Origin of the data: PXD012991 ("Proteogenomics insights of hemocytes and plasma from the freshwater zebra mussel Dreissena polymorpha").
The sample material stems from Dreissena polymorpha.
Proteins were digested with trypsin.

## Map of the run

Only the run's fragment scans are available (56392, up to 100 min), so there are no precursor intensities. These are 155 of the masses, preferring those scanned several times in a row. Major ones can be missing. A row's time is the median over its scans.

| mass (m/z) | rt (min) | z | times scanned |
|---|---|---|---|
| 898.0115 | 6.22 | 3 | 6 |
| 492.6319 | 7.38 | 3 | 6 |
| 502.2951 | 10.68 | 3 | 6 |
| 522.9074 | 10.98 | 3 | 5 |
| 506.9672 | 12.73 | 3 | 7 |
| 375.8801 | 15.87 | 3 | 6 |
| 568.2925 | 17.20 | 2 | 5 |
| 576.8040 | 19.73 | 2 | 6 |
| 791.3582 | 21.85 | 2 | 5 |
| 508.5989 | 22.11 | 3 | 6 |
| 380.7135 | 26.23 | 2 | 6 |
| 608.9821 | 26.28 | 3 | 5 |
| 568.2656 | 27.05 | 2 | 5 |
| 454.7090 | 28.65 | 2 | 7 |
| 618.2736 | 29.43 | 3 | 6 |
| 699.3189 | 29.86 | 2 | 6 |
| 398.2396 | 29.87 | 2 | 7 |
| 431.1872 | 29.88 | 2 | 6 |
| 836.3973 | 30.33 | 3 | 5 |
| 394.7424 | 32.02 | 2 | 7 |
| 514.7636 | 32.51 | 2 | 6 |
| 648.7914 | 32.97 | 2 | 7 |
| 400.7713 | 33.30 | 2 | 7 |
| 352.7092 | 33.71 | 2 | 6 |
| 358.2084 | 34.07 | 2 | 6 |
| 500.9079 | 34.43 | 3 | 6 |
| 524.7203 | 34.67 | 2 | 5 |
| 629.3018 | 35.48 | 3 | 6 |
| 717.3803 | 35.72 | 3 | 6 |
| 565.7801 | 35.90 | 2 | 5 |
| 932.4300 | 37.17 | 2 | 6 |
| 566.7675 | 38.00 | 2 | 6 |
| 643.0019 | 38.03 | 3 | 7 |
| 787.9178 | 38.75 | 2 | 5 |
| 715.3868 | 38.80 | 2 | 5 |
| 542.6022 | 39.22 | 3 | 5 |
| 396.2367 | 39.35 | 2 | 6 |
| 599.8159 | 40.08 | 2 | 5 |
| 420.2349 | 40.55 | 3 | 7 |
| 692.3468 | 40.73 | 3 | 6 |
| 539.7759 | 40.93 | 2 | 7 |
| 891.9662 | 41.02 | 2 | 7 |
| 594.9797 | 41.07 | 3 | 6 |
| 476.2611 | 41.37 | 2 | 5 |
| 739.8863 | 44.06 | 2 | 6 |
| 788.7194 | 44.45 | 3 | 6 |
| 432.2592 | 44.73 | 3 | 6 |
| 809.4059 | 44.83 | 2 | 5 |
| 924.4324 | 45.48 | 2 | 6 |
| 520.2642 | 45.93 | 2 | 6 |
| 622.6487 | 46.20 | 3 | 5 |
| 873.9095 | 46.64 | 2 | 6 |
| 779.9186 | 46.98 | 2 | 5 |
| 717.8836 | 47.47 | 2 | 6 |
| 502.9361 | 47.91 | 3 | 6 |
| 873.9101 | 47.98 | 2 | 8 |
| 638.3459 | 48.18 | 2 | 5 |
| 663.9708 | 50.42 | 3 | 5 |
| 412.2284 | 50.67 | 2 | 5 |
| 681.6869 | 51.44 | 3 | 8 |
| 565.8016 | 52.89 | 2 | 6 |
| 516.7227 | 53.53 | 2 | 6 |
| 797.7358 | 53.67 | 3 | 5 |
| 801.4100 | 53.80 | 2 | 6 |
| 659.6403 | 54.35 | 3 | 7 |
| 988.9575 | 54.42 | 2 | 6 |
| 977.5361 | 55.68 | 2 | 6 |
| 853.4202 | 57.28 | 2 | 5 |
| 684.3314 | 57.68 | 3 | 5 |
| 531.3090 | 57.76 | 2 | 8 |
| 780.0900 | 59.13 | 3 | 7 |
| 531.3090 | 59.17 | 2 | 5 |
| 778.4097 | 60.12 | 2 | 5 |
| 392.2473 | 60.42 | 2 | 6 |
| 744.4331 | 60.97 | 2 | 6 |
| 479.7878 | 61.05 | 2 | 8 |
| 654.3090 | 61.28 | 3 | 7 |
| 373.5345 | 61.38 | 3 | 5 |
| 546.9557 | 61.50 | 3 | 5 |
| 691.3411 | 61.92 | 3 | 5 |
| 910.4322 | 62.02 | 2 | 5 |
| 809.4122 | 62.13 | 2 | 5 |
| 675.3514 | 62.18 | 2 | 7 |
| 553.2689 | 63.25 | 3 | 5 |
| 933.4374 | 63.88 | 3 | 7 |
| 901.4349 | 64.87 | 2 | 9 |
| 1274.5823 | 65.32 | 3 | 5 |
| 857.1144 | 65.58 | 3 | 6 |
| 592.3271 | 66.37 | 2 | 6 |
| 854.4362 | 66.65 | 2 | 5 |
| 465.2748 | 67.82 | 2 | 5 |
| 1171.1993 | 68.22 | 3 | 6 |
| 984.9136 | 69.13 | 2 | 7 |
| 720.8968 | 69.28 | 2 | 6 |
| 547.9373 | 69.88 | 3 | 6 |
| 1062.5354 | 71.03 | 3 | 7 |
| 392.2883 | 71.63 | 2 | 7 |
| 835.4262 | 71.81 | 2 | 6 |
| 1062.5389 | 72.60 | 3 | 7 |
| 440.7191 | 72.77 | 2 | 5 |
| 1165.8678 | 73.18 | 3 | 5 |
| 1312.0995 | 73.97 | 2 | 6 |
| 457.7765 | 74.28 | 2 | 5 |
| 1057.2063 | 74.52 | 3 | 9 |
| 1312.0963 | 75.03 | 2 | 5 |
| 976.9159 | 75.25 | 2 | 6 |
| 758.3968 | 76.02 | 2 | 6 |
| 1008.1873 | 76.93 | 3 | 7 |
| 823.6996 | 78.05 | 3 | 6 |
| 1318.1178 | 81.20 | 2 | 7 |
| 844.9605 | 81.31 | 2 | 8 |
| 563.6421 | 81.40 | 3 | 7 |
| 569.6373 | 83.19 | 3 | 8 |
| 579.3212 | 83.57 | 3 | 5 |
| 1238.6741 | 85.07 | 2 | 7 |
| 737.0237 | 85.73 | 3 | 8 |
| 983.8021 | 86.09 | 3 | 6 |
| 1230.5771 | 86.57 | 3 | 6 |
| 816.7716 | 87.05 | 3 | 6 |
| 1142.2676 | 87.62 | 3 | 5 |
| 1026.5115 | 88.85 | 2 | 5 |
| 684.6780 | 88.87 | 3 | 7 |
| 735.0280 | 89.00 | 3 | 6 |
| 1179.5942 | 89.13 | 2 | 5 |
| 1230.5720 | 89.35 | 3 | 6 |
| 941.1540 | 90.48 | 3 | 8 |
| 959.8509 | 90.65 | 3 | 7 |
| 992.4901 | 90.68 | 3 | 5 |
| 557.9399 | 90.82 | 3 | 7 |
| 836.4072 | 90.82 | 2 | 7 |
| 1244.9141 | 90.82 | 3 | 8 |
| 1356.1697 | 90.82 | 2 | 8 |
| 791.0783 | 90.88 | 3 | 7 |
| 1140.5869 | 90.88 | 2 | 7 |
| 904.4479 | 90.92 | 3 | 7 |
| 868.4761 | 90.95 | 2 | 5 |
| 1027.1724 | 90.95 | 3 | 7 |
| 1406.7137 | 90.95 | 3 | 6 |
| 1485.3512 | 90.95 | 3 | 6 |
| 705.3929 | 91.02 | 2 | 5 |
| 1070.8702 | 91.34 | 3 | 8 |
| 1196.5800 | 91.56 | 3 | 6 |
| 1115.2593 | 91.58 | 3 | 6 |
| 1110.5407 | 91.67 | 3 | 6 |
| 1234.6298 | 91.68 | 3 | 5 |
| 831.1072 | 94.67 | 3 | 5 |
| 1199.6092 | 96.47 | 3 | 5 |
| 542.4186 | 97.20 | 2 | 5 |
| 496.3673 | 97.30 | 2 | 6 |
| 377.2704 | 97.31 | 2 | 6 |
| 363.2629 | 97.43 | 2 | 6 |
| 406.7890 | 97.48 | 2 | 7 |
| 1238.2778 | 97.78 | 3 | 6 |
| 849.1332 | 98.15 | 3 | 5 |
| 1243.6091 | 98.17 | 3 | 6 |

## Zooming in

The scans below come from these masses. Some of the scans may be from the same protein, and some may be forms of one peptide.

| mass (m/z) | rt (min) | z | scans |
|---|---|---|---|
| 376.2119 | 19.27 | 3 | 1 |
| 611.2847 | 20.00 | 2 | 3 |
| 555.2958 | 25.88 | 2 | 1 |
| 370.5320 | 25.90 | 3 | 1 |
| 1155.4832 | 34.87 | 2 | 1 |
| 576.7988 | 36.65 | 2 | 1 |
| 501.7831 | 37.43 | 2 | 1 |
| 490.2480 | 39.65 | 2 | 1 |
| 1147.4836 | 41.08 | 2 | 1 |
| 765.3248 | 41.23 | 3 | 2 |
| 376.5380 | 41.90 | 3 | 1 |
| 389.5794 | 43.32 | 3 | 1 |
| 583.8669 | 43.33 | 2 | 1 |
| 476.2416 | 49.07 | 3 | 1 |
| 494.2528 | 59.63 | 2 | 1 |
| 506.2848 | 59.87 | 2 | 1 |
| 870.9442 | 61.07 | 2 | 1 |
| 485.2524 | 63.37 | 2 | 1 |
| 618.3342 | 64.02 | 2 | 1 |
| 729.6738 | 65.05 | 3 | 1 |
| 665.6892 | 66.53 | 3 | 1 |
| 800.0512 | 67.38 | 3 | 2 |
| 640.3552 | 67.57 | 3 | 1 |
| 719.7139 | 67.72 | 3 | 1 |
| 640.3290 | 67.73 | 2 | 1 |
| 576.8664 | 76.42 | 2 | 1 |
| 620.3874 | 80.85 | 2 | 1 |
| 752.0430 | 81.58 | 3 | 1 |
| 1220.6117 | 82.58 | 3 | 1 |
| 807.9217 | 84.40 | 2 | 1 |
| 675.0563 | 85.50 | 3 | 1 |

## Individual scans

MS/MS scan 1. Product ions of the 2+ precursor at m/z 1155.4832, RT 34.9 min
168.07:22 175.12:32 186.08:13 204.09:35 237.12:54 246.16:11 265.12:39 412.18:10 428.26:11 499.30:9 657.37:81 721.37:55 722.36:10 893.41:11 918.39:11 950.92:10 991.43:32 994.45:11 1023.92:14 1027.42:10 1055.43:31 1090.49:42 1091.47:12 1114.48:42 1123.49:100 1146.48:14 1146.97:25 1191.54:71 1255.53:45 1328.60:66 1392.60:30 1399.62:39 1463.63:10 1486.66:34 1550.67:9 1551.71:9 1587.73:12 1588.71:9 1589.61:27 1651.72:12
Fragment assignments:
175.12 → y1
237.12 → a2
246.16 → y2
265.12 → b2
412.18 → b3
428.26 → y4-CH4SO
499.30 → y5-CH4SO
657.37 → y7-CH4SO
721.37 → y7
893.41 → y9
994.45 → y10
1055.43 → b9
1090.49 → y11-CH4SO
1146.48 → p-H2O++
1146.97 → p-NH3++
1191.54 → y12-CH4SO
1255.53 → y12
1328.60 → y13-CH4SO
1392.60 → y13
1463.63 → y14
1486.66 → y15-CH4SO
1550.67 → y15
1589.61 → b14
1651.72 → y16
Call: TYFSC[Carbamidomethyl]TSAHTC[Carbamidomethyl]TGDGTAM[Oxidation]VAR
Posterior probability: 99%

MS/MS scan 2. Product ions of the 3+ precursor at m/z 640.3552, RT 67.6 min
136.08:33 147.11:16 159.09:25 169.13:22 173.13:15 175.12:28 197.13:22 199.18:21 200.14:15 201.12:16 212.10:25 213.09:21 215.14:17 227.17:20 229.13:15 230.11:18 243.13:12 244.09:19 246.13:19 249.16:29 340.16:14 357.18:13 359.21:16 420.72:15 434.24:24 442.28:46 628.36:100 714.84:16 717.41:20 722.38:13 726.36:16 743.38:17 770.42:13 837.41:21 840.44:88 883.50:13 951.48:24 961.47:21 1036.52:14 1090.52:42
Fragment assignments:
136.08 → immonium Y
159.09 → immonium W
169.13 → int. PV-CO
175.12 → y1
197.13 → int. PV
213.09 → int. PD
229.13 → y2-NH3
249.16 → a2
420.72 → y7++
442.28 → y4
628.36 → y5
726.36 → y6-NH3
743.38 → y6
770.42 → b6
840.44 → y7
883.50 → b7
Call: YIHKLDLPVPDWPVAR
Posterior probability: 90%

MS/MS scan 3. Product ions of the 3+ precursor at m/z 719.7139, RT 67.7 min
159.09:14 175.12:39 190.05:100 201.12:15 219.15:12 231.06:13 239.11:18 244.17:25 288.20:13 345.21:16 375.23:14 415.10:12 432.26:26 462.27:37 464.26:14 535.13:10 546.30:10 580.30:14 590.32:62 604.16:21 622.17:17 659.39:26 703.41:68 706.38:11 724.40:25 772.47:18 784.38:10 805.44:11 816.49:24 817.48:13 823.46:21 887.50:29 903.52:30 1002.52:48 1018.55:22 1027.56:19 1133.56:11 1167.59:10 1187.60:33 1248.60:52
Fragment assignments:
244.17 → y2
345.21 → y3
464.26 → y4-H2O
659.39 → b5
724.40 → y6
772.47 → b6
823.46 → y7
887.50 → b7
1002.52 → b8
1027.56 → y9
1187.60 → b10
Call: LFREILDDQGFVEIHTPK
Posterior probability: 99%

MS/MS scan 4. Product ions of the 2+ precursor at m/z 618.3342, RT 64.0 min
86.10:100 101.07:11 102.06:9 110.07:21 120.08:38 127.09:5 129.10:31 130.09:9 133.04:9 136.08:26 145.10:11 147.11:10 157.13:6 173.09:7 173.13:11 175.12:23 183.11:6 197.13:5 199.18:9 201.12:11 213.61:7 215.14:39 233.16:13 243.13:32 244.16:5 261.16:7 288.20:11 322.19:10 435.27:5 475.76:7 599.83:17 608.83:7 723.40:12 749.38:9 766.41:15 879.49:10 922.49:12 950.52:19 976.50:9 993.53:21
Fragment assignments:
86.10 → immonium L/I
102.06 → immonium E
120.08 → immonium F
133.04 → immonium C(cam)
175.12 → y1
215.14 → a2
233.16 → int. LF-CO
243.13 → b2
261.16 → int. LF
322.19 → y2
435.27 → y3
749.38 → y5-NH3
766.41 → y5
922.49 → y7
976.50 → y8-NH3
993.53 → y8
Call: LEAGVC[Carbamidomethyl]K[Carbamyl]LFR
Posterior probability: 90%

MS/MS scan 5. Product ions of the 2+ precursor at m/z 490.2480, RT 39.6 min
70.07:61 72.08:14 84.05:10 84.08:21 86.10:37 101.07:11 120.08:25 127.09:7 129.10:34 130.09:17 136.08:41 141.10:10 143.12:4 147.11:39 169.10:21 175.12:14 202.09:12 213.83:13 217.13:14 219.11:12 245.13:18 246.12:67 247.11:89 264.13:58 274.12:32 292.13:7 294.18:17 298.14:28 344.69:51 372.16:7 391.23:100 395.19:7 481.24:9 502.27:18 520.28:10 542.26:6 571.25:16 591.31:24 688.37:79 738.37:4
Fragment assignments:
70.07 → immonium P
84.05 → immonium E-H2O
84.08 → immonium K-NH3
101.07 → a1
120.08 → immonium F
129.10 → y1-H2O
130.09 → y1-NH3
136.08 → immonium Y
141.10 → int. PA-CO
147.11 → y1
169.10 → int. PA
217.13 → int. PF-CO
245.13 → int. PF
264.13 → a2
274.12 → b2-H2O
292.13 → b2
294.18 → y2
298.14 → int. PAE
344.69 → y6++
372.16 → b3-NH3
391.23 → y3
395.19 → int. PAEP
481.24 → p-H2O++
502.27 → y4-H2O
520.28 → y4
542.26 → int. PAEPF
571.25 → b5-H2O
591.31 → y5
688.37 → y6
Call: QYPAEPFK
Posterior probability: 99%

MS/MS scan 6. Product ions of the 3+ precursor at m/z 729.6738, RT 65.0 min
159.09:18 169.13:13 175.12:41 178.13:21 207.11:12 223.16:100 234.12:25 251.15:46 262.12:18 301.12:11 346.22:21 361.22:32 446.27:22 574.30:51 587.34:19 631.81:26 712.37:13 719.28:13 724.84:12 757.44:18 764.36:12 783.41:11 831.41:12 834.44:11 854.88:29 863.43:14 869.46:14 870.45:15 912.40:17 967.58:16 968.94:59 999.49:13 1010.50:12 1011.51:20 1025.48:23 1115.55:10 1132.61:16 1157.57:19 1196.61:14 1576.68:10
Fragment assignments:
159.09 → immonium W
175.12 → y1
223.16 → a2
251.15 → b2
346.22 → b3-H2O
361.22 → y3
574.30 → y9++
631.81 → y10++
724.84 → y12++
831.41 → y7-NH3
854.88 → y14++
912.40 → y15++
968.94 → y16++
1025.48 → y17++
Call: HILDMEADDWITRDDVSR
Posterior probability: 99%

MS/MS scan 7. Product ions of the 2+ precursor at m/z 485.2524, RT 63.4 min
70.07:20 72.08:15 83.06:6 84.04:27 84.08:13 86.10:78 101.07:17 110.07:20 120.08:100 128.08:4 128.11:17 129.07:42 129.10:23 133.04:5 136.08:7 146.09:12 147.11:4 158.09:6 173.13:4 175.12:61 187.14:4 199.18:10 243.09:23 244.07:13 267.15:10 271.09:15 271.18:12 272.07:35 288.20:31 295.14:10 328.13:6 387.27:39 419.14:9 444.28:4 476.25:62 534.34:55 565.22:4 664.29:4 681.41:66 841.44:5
Fragment assignments:
72.08 → immonium V
84.04 → immonium Q-NH3
86.10 → immonium L/I
101.07 → a1
120.08 → immonium F
133.04 → immonium C(cam)
158.09 → y1-NH3
175.12 → y1
267.15 → int. FF-CO
271.09 → b2-H2O
271.18 → y2-NH3
272.07 → b2-NH3
288.20 → y2
295.14 → int. FF
387.27 → y3
419.14 → b3-NH3
476.25 → p-H2O++
534.34 → y4
565.22 → b4-H2O
664.29 → b5-H2O
681.41 → y5
841.44 → y6
Call: QC[Carbamidomethyl]FFVLR
Posterior probability: 99%

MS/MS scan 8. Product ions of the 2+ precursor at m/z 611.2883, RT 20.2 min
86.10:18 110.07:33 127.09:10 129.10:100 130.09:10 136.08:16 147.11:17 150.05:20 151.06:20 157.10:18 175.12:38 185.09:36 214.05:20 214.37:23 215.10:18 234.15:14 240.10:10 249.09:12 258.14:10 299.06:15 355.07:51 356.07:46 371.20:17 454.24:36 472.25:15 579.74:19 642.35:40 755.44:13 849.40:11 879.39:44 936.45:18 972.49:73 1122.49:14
Fragment assignments:
86.10 → immonium L/I
110.07 → immonium H
129.10 → y1-H2O
130.09 → y1-NH3
147.11 → y1
185.09 → b2-CH4SO
234.15 → y2
249.09 → b2
371.20 → y3
454.24 → y4-H2O
472.25 → y4
642.35 → y6
755.44 → y7
972.49 → y9
Call: TM[Oxidation]GC[Carbamidomethyl]LGITHSK as its M+1 isotope
Posterior probability: 90%

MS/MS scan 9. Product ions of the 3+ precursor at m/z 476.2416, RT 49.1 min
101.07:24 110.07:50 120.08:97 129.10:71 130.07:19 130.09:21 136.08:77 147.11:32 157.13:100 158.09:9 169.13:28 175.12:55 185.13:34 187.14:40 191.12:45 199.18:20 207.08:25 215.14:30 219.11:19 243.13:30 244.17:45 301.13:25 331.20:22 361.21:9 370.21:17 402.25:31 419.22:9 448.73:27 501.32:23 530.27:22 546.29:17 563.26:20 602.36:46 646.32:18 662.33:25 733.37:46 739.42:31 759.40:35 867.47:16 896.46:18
Fragment assignments:
110.07 → immonium H
129.10 → y1-H2O
130.09 → y1-NH3
136.08 → immonium Y
147.11 → y1
244.17 → y2
331.20 → y3
419.22 → y10+++
448.73 → y7++
530.27 → y8++
646.32 → y5
759.40 → y6
896.46 → y7
Call: NGPVYHIEWSPK
Posterior probability: 99%

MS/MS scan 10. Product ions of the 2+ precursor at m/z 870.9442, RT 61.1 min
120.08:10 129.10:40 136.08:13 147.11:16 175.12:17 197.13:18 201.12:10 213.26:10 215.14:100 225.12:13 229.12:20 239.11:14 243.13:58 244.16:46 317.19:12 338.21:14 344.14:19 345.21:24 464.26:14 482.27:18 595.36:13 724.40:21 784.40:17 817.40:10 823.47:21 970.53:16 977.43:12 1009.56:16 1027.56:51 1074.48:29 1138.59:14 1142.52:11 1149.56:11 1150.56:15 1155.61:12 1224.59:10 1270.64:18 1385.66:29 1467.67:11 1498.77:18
Against scan 3, the neutral mass is about 416.25 Da lighter. The peaks in common include that scan's y2, y3, y6, y7 and y9.
Fragment assignments:
120.08 → immonium F
129.10 → y1-H2O
147.11 → y1
201.12 → int. LD-CO
215.14 → a2
225.12 → b2-H2O
229.12 → int. LD
239.11 → int. HT
243.13 → b2
244.16 → y2
338.21 → b3-H2O
344.14 → int. LDD
345.21 → y3
464.26 → y4-H2O
482.27 → y4
595.36 → y5
724.40 → y6
823.47 → y7
970.53 → y8
1009.56 → y9-H2O
1027.56 → y9
1138.59 → y10-NH3
1155.61 → y10
1270.64 → y11
1385.66 → y12
Call: EILDDQGFVEIHTPK
Posterior probability: 99%

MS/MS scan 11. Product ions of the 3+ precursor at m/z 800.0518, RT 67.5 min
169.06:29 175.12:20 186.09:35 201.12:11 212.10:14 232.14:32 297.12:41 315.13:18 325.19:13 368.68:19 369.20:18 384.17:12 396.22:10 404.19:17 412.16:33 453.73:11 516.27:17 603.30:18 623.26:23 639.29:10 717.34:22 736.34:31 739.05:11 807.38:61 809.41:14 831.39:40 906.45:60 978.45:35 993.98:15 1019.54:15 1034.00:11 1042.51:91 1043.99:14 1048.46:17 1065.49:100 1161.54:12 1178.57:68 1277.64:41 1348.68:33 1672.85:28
Fragment assignments:
169.06 → b2-H2O
175.12 → y1
186.09 → int. GQ
201.12 → int. LS
212.10 → int. PN
232.14 → y2
297.12 → b3-H2O
315.13 → b3
325.19 → int. PNL
369.20 → y3
396.22 → int. PNLA
412.16 → int. PPGC[Carbamidomethyl]
516.27 → y4
603.30 → y5
623.26 → int. PPGC[Carbamidomethyl]PN
639.29 → int. PGC[Carbamidomethyl]PNL
717.34 → y6
831.39 → y7
978.45 → y8
993.98 → y18++
1034.00 → y19-NH3++
1042.51 → y19++
1048.46 → y9-NH3
1065.49 → y9
1161.54 → y10-NH3
1178.57 → y10
1277.64 → y11
1348.68 → y12
1672.85 → y15
Call: EGQPPGC[Carbamidomethyl]PNLAVLSFNNSFHGR
Posterior probability: 99%

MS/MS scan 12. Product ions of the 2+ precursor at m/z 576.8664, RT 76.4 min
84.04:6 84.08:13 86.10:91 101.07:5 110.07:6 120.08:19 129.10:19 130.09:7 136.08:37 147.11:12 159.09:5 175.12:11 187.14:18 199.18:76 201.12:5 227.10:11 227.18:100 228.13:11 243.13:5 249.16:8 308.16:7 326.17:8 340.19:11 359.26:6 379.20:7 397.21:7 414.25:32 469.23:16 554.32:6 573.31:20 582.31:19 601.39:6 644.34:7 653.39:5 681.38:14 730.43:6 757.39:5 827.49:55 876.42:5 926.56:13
Fragment assignments:
84.04 → immonium E-H2O
84.08 → immonium K-NH3
86.10 → immonium L/I
129.10 → y1-H2O
130.09 → y1-NH3
147.11 → y1
199.18 → a2
227.10 → int. PE
227.18 → b2
243.13 → int. EL
308.16 → int. VPE-H2O
326.17 → int. VPE
340.19 → int. PEL
359.26 → y3
414.25 → y7++
469.23 → int. PELE
582.31 → int. PELEL
601.39 → y5
681.38 → int. PELELV
730.43 → y6
827.49 → y7
926.56 → y8
Call: ILVPELELVK
Posterior probability: 99%

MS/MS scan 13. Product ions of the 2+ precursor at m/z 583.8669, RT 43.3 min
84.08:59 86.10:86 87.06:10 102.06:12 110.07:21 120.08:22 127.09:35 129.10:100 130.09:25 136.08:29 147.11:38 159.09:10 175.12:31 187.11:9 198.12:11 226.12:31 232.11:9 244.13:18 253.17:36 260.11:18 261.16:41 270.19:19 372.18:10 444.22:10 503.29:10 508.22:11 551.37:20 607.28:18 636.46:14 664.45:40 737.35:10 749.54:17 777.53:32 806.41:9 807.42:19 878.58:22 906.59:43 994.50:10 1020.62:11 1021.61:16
Fragment assignments:
84.08 → immonium K-NH3
86.10 → immonium L/I
87.06 → immonium N
102.06 → immonium E
129.10 → y1-H2O
130.09 → y1-NH3
147.11 → y1
244.13 → y2-NH3
253.17 → b2-NH3
261.16 → y2
270.19 → b2
372.18 → y3-H2O
503.29 → y4
551.37 → b5
636.46 → a6
664.45 → b6
749.54 → a7
777.53 → b7
1020.62 → b9
Call: LRPALILENK
Posterior probability: 99%

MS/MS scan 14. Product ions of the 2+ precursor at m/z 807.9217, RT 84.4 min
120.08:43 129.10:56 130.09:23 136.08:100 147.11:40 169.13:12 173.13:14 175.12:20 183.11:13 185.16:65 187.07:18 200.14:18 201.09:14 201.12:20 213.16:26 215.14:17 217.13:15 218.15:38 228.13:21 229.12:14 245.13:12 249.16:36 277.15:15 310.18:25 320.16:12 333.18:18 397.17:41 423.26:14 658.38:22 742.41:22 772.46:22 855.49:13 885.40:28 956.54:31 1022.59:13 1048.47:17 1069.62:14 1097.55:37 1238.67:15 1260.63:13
Fragment assignments:
129.10 → y1-H2O
130.09 → y1-NH3
136.08 → immonium Y
147.11 → y1
187.07 → b2
310.18 → y2
320.16 → int. GYV
397.17 → b4-H2O
423.26 → y3
742.41 → y6
855.49 → y7
956.54 → y8
1069.62 → y9
Call: EGLDMLTIGYVIYK
Posterior probability: 90%

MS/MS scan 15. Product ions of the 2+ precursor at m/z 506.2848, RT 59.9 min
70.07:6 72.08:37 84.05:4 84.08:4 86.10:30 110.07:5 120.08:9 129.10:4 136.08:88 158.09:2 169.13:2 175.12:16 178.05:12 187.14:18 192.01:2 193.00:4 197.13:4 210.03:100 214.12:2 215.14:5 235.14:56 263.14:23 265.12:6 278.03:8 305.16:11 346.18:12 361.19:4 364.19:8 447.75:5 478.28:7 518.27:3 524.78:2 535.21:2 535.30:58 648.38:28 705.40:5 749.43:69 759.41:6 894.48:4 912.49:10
Fragment assignments:
72.08 → immonium V
86.10 → immonium L/I
120.08 → immonium F
136.08 → immonium Y
158.09 → y1-NH3
175.12 → y1
187.14 → int. TI-CO
197.13 → int. TI-H2O
214.12 → int. GGV
215.14 → int. TI
235.14 → a2
263.14 → b2
265.12 → int. YT
305.16 → y2-NH3
346.18 → b3-H2O
364.19 → b3
447.75 → y8-H2O++
478.28 → y4
518.27 → y5-NH3
535.30 → y5
648.38 → y6
749.43 → y7
894.48 → y8-H2O
912.49 → y8
Call: VYTIGGVFR
Posterior probability: 99%

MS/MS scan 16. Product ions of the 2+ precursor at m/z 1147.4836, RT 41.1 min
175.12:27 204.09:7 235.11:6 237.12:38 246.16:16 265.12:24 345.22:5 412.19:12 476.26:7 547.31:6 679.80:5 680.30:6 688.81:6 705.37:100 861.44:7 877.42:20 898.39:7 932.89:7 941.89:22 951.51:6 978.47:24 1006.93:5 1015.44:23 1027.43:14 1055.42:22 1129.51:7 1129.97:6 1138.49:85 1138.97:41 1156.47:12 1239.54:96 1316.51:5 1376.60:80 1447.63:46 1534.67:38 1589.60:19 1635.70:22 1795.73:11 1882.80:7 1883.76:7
Compared with scan 1, this peptide measures about 16.00 Da lighter. The peaks in common include that scan's b2, b3, b9, b14, y1 and y2. Shifted by that mass: scan 1's y7 to 705.37, y9 to 877.42, y10 to 978.47, y12 to 1239.54, y13 to 1376.60.
Fragment assignments:
175.12 → y1
235.11 → int. FS
237.12 → a2
246.16 → y2
265.12 → b2
345.22 → y3
412.19 → b3
476.26 → y4
547.31 → y5
679.80 → y13-H2O++
680.30 → y13-NH3++
688.81 → y13++
705.37 → y7
877.42 → y9
898.39 → y17++
932.89 → y18-H2O++
941.89 → y18++
978.47 → y10
1006.93 → y19-NH3++
1015.44 → y19++
1027.43 → a9
1055.42 → b9
1138.49 → y11
1138.97 → p-NH3++
1156.47 → b10
1239.54 → y12
1316.51 → b11
1376.60 → y13
1447.63 → y14
1534.67 → y15
1589.60 → b14
1635.70 → y16
1795.73 → y17
1882.80 → y18
Call: TYFSC[Carbamidomethyl]TSAHTC[Carbamidomethyl]TGDGTAMVAR
Posterior probability: 99%

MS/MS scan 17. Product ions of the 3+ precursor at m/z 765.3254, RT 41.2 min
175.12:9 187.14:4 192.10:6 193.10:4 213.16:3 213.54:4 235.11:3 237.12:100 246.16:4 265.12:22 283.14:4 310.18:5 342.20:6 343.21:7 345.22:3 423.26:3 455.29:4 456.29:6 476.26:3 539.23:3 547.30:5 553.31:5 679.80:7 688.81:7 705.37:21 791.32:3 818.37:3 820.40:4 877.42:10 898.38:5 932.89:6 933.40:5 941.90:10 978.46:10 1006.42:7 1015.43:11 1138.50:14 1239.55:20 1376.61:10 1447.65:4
Same neutral mass as scan 16, at another charge and at about the same time. Shared peaks include that scan's y11, y12, y13, y13++, y14, y17++, y18++ and y19++.
Fragment assignments:
175.12 → y1
235.11 → int. FS
237.12 → a2
246.16 → y2
265.12 → b2
345.22 → y3
476.26 → y4
547.30 → y5
679.80 → y13-H2O++
688.81 → y13++
705.37 → y7
818.37 → y16++
820.40 → y8
877.42 → y9
898.38 → y17++
932.89 → y18-H2O++
941.90 → y18++
978.46 → y10
1006.42 → y19-H2O++
1015.43 → y19++
1138.50 → y11
1239.55 → y12
1376.61 → y13
1447.65 → y14
Call: TYFSC[Carbamidomethyl]TSAHTC[Carbamidomethyl]TGDGTAMVAR
Posterior probability: 99%

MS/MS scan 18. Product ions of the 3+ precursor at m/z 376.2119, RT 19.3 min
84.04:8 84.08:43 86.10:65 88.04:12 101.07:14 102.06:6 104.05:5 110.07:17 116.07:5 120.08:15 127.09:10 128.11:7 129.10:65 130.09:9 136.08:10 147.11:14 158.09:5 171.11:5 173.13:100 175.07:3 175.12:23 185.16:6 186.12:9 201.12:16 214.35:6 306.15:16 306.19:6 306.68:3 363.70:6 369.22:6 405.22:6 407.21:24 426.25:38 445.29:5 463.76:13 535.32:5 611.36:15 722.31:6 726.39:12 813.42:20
Fragment assignments:
84.08 → immonium K-NH3
86.10 → immonium L/I
88.04 → immonium D
158.09 → y1-NH3
173.13 → a2
175.12 → y1
186.12 → int. GK
201.12 → b2
306.19 → y6++
363.70 → y7++
369.22 → y3
407.21 → y8++
426.25 → y4
463.76 → y9++
611.36 → y6
726.39 → y7
813.42 → y8
Call: TVISDGKGPPR
Posterior probability: 99%

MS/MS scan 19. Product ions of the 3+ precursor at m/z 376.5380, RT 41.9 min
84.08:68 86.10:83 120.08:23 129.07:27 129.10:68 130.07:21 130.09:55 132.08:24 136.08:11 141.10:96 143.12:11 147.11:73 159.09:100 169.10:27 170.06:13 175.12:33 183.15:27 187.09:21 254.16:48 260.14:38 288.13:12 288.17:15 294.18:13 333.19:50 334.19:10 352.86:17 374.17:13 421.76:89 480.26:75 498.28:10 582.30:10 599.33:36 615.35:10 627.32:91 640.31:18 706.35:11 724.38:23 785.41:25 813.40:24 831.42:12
Fragment assignments:
84.08 → immonium K-NH3
120.08 → immonium F
129.10 → y1-H2O
130.09 → y1-NH3
141.10 → a2
147.11 → y1
159.09 → immonium W
169.10 → b2
333.19 → y2
352.86 → y8+++
374.17 → int. PFE
480.26 → y7++
498.28 → int. PRPF
627.32 → int. PRPFE
706.35 → y5
724.38 → int. PPRPFE
813.40 → int. PRPFEW
Call: APPRPFEWK
Posterior probability: 98%

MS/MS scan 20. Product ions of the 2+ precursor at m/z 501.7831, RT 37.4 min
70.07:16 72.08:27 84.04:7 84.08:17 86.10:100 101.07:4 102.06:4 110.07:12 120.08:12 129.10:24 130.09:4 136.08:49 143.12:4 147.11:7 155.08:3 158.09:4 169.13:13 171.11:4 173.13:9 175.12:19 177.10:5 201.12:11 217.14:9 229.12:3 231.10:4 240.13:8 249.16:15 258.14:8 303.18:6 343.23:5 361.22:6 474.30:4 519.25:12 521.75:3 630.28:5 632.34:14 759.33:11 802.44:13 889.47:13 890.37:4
Fragment assignments:
84.04 → immonium E-H2O
86.10 → immonium L/I
101.07 → immonium Q
102.06 → immonium E
143.12 → int. GL-CO
158.09 → y1-NH3
171.11 → int. GL
173.13 → a2
175.12 → y1
201.12 → b2
240.13 → b3-H2O
258.14 → b3
303.18 → y2
519.25 → y4
632.34 → y5
802.44 → y7
889.47 → y8
Call: ISGLISEQR
Posterior probability: 99%

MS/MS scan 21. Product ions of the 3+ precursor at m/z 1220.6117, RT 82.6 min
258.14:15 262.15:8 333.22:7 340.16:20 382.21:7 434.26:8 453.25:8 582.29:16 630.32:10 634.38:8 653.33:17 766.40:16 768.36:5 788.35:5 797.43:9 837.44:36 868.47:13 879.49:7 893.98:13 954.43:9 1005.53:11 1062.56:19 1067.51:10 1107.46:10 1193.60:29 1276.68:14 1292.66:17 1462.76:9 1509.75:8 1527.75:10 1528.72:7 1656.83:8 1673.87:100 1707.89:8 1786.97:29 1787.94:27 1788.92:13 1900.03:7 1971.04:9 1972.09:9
Fragment assignments:
258.14 → b3
333.22 → y3
340.16 → int. PNQ
382.21 → int. LPNG
434.26 → y4
453.25 → int. PNQL
582.29 → int. PNQLE
634.38 → y6
653.33 → int. PNQLEA
788.35 → b8-H2O
797.43 → y7
837.44 → y16++
868.47 → y8
893.98 → y17++
1005.53 → y9
1062.56 → y10
1107.46 → b11
1193.60 → y11
1276.68 → y24++
1292.66 → y12
1462.76 → y14
1656.83 → y16-NH3
1673.87 → y16
1786.97 → y17
1900.03 → y18
1971.04 → y19
Call: GSLMGC[Carbamidomethyl]SIDADPNQLEAILPNGLVMGHAYSITSVK as its M+1 isotope
Posterior probability: 90%

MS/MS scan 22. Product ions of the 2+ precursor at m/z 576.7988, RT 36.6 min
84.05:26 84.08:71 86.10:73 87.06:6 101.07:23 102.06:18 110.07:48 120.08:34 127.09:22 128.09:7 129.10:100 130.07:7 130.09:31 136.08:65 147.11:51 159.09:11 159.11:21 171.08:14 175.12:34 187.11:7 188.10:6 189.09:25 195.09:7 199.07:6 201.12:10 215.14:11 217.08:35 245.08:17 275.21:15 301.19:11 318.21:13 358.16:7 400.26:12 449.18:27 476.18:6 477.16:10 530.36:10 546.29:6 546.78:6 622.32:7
Fragment assignments:
84.05 → immonium E-H2O
84.08 → immonium K-NH3
86.10 → immonium L/I
101.07 → a1
102.06 → immonium E
129.10 → y1-H2O
130.09 → y1-NH3
136.08 → immonium Y
147.11 → y1
188.10 → a2
199.07 → b2-NH3
301.19 → y2-NH3
318.21 → y2
358.16 → int. DEI
400.26 → y3-NH3
476.18 → b4-H2O
477.16 → b4-NH3
530.36 → y4
Call: QSYDEIVK[Carbamyl]K
Posterior probability: 40%

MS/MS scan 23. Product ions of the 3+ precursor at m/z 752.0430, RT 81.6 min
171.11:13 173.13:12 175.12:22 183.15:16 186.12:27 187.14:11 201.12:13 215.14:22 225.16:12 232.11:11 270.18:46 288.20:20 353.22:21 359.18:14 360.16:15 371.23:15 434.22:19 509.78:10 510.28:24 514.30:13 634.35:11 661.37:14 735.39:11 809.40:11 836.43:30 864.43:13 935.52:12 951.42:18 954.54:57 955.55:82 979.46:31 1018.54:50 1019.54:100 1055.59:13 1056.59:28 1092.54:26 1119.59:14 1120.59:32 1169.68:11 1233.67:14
Fragment assignments:
175.12 → y1
288.20 → y2
360.16 → b3
836.43 → y7
Call: DPFVPYPTQC[Carbamidomethyl]LVFSEGQLR as its M+1 isotope
Posterior probability: 45%
Other possibilities: LSTVYEYMYLRYGNNVLR - 15%
More than one peptide fits the precursor and some of the fragments.

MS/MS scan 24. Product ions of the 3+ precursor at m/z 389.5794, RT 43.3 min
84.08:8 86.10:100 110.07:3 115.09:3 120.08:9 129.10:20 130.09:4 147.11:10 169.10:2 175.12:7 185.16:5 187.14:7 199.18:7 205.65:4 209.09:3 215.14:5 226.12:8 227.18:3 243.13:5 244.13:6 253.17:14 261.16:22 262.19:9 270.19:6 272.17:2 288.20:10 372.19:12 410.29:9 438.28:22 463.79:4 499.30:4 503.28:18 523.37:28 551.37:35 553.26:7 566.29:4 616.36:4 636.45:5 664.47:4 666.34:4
The same neutral mass as scan 13, in a different charge state and at about the same time. Recurring here: scan 13's b2, b5, y1, y2 and y4.
Fragment assignments:
84.08 → immonium K-NH3
86.10 → immonium L/I
129.10 → y1-H2O
130.09 → y1-NH3
147.11 → y1
169.10 → int. PA
175.12 → b3-H2O++
199.18 → int. LI-CO
215.14 → int. LE-CO
227.18 → int. LI
243.13 → int. LE
244.13 → y2-NH3
253.17 → b2-NH3
261.16 → y2
270.19 → b2
372.19 → y3-H2O
410.29 → a4
438.28 → b4
503.28 → y4
523.37 → a5
551.37 → b5
616.36 → y5
Call: LRPALILENK
Posterior probability: 99%

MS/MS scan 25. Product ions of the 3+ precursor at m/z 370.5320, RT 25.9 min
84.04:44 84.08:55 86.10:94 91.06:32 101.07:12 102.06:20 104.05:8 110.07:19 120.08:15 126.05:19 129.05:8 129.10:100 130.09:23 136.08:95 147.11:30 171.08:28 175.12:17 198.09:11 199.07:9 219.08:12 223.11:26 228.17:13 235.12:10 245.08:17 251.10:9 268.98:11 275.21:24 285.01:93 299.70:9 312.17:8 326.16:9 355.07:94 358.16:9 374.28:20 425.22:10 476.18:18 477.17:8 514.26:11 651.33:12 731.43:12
Fragment assignments:
84.04 → immonium E-H2O
84.08 → immonium K-NH3
86.10 → immonium L/I
101.07 → a1
102.06 → immonium E
129.10 → y1-H2O
130.09 → y1-NH3
136.08 → immonium Y
147.11 → y1
198.09 → b2-H2O
199.07 → b2-NH3
275.21 → y2
299.70 → y5-H2O++
358.16 → int. DEI
374.28 → y3
476.18 → b4-H2O
477.17 → b4-NH3
731.43 → y6
Call: QSYDEIVKK
Posterior probability: 99%

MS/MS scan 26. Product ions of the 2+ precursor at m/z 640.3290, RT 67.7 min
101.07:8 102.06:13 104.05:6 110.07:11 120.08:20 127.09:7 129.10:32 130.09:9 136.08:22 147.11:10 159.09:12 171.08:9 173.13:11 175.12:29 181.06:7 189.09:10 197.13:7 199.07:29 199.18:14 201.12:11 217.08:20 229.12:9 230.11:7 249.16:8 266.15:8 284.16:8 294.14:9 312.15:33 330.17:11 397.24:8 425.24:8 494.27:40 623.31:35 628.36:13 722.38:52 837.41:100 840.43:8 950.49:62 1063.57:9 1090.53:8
Fragment assignments:
102.06 → a1
136.08 → immonium Y
173.13 → int. SI-CO
175.12 → y1
189.09 → a2
199.07 → b2-H2O
201.12 → int. SI
217.08 → b2
229.12 → int. ID
312.15 → b3-H2O
330.17 → b3
425.24 → b4-H2O
494.27 → y4
623.31 → y5
722.38 → y6
837.41 → y7
950.49 → y8
1063.57 → y9
Call: ESIIDVEGYVR
Posterior probability: 99%

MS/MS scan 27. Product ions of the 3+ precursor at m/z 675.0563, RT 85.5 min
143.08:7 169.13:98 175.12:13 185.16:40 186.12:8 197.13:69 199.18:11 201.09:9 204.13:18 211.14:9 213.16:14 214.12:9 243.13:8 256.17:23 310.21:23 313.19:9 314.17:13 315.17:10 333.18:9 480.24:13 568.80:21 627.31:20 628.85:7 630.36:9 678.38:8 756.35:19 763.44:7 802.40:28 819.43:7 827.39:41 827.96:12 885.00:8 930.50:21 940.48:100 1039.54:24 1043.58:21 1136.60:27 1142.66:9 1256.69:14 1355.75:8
Fragment assignments:
143.08 → b2
175.12 → y1
256.17 → b3
313.19 → int. VVN
314.17 → int. LEA
628.85 → y11++
630.36 → y5
678.38 → y12++
763.44 → y14++
802.40 → y7
819.43 → y15-NH3++
827.96 → y15++
930.50 → y8
1043.58 → y9
1142.66 → y10
1256.69 → y11
1355.75 → y12
Call: AALLEAVVNVIKGDNLLDR
Posterior probability: 99%
Probable co-eluting peptide: LVPVLAEFFEGK (2+), giving y2 204.13, b2 213.16, b3 310.21, y3 333.18, y4 480.24, y5 627.31, y6 756.35, y7 827.39, y8 940.48, y9 1039.54, y10 1136.60

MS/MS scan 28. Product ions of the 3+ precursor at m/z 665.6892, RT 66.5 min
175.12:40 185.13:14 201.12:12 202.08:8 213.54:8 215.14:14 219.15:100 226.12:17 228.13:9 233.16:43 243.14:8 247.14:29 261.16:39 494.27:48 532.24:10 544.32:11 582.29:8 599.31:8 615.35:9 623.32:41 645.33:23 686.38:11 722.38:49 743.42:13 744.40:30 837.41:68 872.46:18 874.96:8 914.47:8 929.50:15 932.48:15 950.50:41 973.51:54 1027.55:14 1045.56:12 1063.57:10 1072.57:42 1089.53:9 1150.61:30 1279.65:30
Compared with scan 26, the neutral mass is about 715.40 Da heavier. Recurring here: scan 26's y1, y4, y5, y6, y7, y8 and y9. Shifted by that mass: that scan's b2 to 932.48 (b9 here), b3 to 1045.56 (b10 here).
Fragment assignments:
175.12 → y1
201.12 → int. SI
219.15 → a2
228.13 → int. VAG
243.14 → int. NK
247.14 → b2
494.27 → y4
623.32 → y5
722.38 → y6
837.41 → y7
874.96 → y16++
914.47 → b9-H2O
932.48 → b9
950.50 → y8
1027.55 → b10-H2O
1045.56 → b10
1063.57 → y9
1150.61 → y10
1279.65 → y11
Call: FVAGVNKESIIDVEGYVR
Posterior probability: 99%

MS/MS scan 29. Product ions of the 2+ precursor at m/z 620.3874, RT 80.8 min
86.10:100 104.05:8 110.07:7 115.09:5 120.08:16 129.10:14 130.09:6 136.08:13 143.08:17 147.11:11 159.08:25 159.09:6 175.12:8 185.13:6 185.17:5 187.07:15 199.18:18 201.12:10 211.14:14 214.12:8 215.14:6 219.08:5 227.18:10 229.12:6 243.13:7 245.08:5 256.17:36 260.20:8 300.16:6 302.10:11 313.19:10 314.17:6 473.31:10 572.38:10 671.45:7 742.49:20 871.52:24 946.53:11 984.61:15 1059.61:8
Against scan 27, the neutral mass is about 783.39 Da lighter. Recurring here: scan 27's b2 and b3. Shifted by that mass: scan 27's y8 to 147.11 (y1 here), y9 to 260.20 (y2 here), y11 to 473.31 (y4 here), y12 to 572.38 (y5 here).
Fragment assignments:
86.10 → immonium L/I
115.09 → a2
129.10 → y1-H2O
130.09 → y1-NH3
143.08 → b2
147.11 → y1
185.13 → int. AL
199.18 → int. LL-CO
214.12 → int. VN
215.14 → int. LE-CO
227.18 → int. LL
243.13 → int. LE
256.17 → b3
260.20 → y2
313.19 → int. VVN
314.17 → int. LEA
473.31 → y4
572.38 → y5
671.45 → y6
742.49 → y7
871.52 → y8
984.61 → y9
Call: AALLEAVVNVIK
Posterior probability: 99%

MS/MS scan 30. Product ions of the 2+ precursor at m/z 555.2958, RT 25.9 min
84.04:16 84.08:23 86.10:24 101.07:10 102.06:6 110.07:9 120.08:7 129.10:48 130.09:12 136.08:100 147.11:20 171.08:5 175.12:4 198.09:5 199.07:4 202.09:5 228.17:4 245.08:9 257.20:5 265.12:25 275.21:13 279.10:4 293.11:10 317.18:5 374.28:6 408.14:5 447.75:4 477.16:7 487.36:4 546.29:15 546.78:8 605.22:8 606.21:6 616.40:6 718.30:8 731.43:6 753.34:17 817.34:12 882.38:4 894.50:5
The same neutral mass as scan 25, in a different charge state and at about the same time. The peaks in common include scan 25's y1, y2, y3 and y6.
Fragment assignments:
84.04 → immonium E-H2O
84.08 → immonium K-NH3
86.10 → immonium L/I
101.07 → a1
102.06 → immonium E
129.10 → y1-H2O
130.09 → y1-NH3
136.08 → immonium Y
147.11 → y1
198.09 → b2-H2O
199.07 → b2-NH3
228.17 → int. VK
245.08 → int. DE
257.20 → y2-H2O
275.21 → y2
279.10 → int. YD
374.28 → y3
408.14 → int. YDE
447.75 → y7++
477.16 → b4-NH3
487.36 → y4
546.29 → p-H2O++
546.78 → p-NH3++
605.22 → b5-H2O
606.21 → b5-NH3
616.40 → y5
718.30 → b6-H2O
731.43 → y6
894.50 → y7
Call: QSYDEIVKK
Posterior probability: 99%

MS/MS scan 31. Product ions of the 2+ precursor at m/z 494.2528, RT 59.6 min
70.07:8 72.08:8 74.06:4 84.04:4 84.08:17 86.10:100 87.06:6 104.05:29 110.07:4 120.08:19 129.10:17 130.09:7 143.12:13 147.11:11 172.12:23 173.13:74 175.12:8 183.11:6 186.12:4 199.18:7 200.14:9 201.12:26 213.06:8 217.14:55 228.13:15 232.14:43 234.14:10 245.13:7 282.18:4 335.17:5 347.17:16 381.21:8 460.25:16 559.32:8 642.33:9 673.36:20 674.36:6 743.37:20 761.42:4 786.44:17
Fragment assignments:
74.06 → immonium T
84.08 → immonium K-NH3
86.10 → immonium L/I
104.05 → immonium M
120.08 → immonium F
129.10 → y1-H2O
130.09 → y1-NH3
147.11 → y1
217.14 → a2
234.14 → y2
245.13 → b2
381.21 → y3
642.33 → y6
743.37 → y7
Call: MLTGGFFSK
Posterior probability: 99%

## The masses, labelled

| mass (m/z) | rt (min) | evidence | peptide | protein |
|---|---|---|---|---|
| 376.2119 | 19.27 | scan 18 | TVISDGKGPPR | Calpain catalytic domain-containing protein (A0A9D4LEW5) |
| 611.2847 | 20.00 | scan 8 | TM[Oxidation]GC[Carbamidomethyl]LGITHSK as its M+1 isotope | (S)-3-amino-2-methylpropionate transaminase (A0A9D4RIS5) |
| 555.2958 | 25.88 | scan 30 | QSYDEIVKK | Calpain catalytic domain-containing protein (A0A9D4LEW5) |
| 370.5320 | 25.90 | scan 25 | QSYDEIVKK | Calpain catalytic domain-containing protein (A0A9D4LEW5) |
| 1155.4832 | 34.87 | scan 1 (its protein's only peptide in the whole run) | TYFSC[Carbamidomethyl]TSAHTC[Carbamidomethyl]TGDGTAM[Oxidation]VAR | FAD-dependent oxidoreductase 2 FAD-binding domain-containing protein (A0A9D4NP31) (rests on one peptide) |
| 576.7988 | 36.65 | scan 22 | QSYDEIVK[Carbamyl]K (only a guess) | Calpain catalytic domain-containing protein (A0A9D4LEW5), if the peptide is right |
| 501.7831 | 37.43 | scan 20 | ISGLISEQR | Amidohydrolase-related domain-containing protein (A0A9D4QTP7) |
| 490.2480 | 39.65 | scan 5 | QYPAEPFK | Aspartate--tRNA ligase, cytoplasmic (A0A9D3YEV3) |
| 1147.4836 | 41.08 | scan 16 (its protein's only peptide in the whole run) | TYFSC[Carbamidomethyl]TSAHTC[Carbamidomethyl]TGDGTAMVAR | FAD-dependent oxidoreductase 2 FAD-binding domain-containing protein (A0A9D4NP31) (rests on one peptide) |
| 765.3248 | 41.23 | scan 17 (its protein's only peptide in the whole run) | TYFSC[Carbamidomethyl]TSAHTC[Carbamidomethyl]TGDGTAMVAR | FAD-dependent oxidoreductase 2 FAD-binding domain-containing protein (A0A9D4NP31) (rests on one peptide) |
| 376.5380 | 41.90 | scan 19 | APPRPFEWK | Calpain catalytic domain-containing protein (A0A9D4LEW5) |
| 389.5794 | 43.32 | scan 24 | LRPALILENK | (S)-3-amino-2-methylpropionate transaminase (A0A9D4RIS5) |
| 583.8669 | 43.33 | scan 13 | LRPALILENK | (S)-3-amino-2-methylpropionate transaminase (A0A9D4RIS5) |
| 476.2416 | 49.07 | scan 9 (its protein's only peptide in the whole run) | NGPVYHIEWSPK | Eukaryotic translation initiation factor 2A (A0A9D4G2I4) (rests on one peptide) |
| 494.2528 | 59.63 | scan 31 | MLTGGFFSK | (S)-3-amino-2-methylpropionate transaminase (A0A9D4RIS5) |
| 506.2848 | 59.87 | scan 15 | VYTIGGVFR | Aspartate--tRNA ligase, cytoplasmic (A0A9D3YEV3) |
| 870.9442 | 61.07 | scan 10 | EILDDQGFVEIHTPK | Aspartate--tRNA ligase, cytoplasmic (A0A9D3YEV3) |
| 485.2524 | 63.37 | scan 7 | QC[Carbamidomethyl]FFVLR | Aspartate--tRNA ligase, cytoplasmic (A0A9D3YEV3) |
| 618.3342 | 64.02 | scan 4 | LEAGVC[Carbamidomethyl]K[Carbamyl]LFR | Aspartate--tRNA ligase, cytoplasmic (A0A9D3YEV3) |
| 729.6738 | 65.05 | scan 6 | HILDMEADDWITRDDVSR | Amidohydrolase-related domain-containing protein (A0A9D4QTP7) |
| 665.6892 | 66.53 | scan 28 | FVAGVNKESIIDVEGYVR | Aspartate--tRNA ligase, cytoplasmic (A0A9D3YEV3) |
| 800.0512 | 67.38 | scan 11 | EGQPPGC[Carbamidomethyl]PNLAVLSFNNSFHGR | (S)-3-amino-2-methylpropionate transaminase (A0A9D4RIS5) |
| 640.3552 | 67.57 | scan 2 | YIHKLDLPVPDWPVAR | (S)-3-amino-2-methylpropionate transaminase (A0A9D4RIS5) |
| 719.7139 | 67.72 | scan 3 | LFREILDDQGFVEIHTPK | Aspartate--tRNA ligase, cytoplasmic (A0A9D3YEV3) |
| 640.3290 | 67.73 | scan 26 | ESIIDVEGYVR | Aspartate--tRNA ligase, cytoplasmic (A0A9D3YEV3) |
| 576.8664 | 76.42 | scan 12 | ILVPELELVK | Proteasome activator Blm10 middle HEAT repeats region domain-containing protein (A0A9D4LFK4) |
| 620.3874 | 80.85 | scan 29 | AALLEAVVNVIK | (S)-3-amino-2-methylpropionate transaminase (A0A9D4RIS5) |
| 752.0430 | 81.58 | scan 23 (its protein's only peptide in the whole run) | DPFVPYPTQC[Carbamidomethyl]LVFSEGQLR as its M+1 isotope (only a guess) | Protein FAM91A1 (A0A9D4KZP2), if the peptide is right (rests on one peptide) |
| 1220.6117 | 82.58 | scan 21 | GSLMGC[Carbamidomethyl]SIDADPNQLEAILPNGLVMGHAYSITSVK as its M+1 isotope | Calpain catalytic domain-containing protein (A0A9D4LEW5) |
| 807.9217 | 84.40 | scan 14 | EGLDMLTIGYVIYK | Calpain catalytic domain-containing protein (A0A9D4LEW5) |
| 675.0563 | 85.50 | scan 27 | AALLEAVVNVIKGDNLLDR | (S)-3-amino-2-methylpropionate transaminase (A0A9D4RIS5) |

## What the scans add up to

- Scans 2, 8, 11, 13, 24, 27, 29 and 31: 7 peptides of (S)-3-amino-2-methylpropionate transaminase (DPMN_032975, A0A9D4RIS5). These scans cover residues 197-245, 357-365, 387-405 and 472-481 of its 499 residues.
- Scans 3, 4, 5, 7, 10, 15, 26 and 28: 8 peptides of Aspartate--tRNA ligase, cytoplasmic (DPMN_074193, A0A9D3YEV3). These scans cover residues 102-108, 131-148, 223-247, 290-298 and 356-363 of its 526 residues.
- Scans 6 and 20: 2 peptides of Amidohydrolase-related domain-containing protein (DPMN_115809, A0A9D4QTP7). These scans cover residues 106-123 and 194-202 of its 278 residues.
- Scans 14, 18, 19, 21, 25 and 30: 5 peptides of Calpain catalytic domain-containing protein (DPMN_099114, A0A9D4LEW5). These scans cover residues 11-21, 102-110, 135-143, 302-336 and 495-508 of its 511 residues. Scan 22 may belong here too.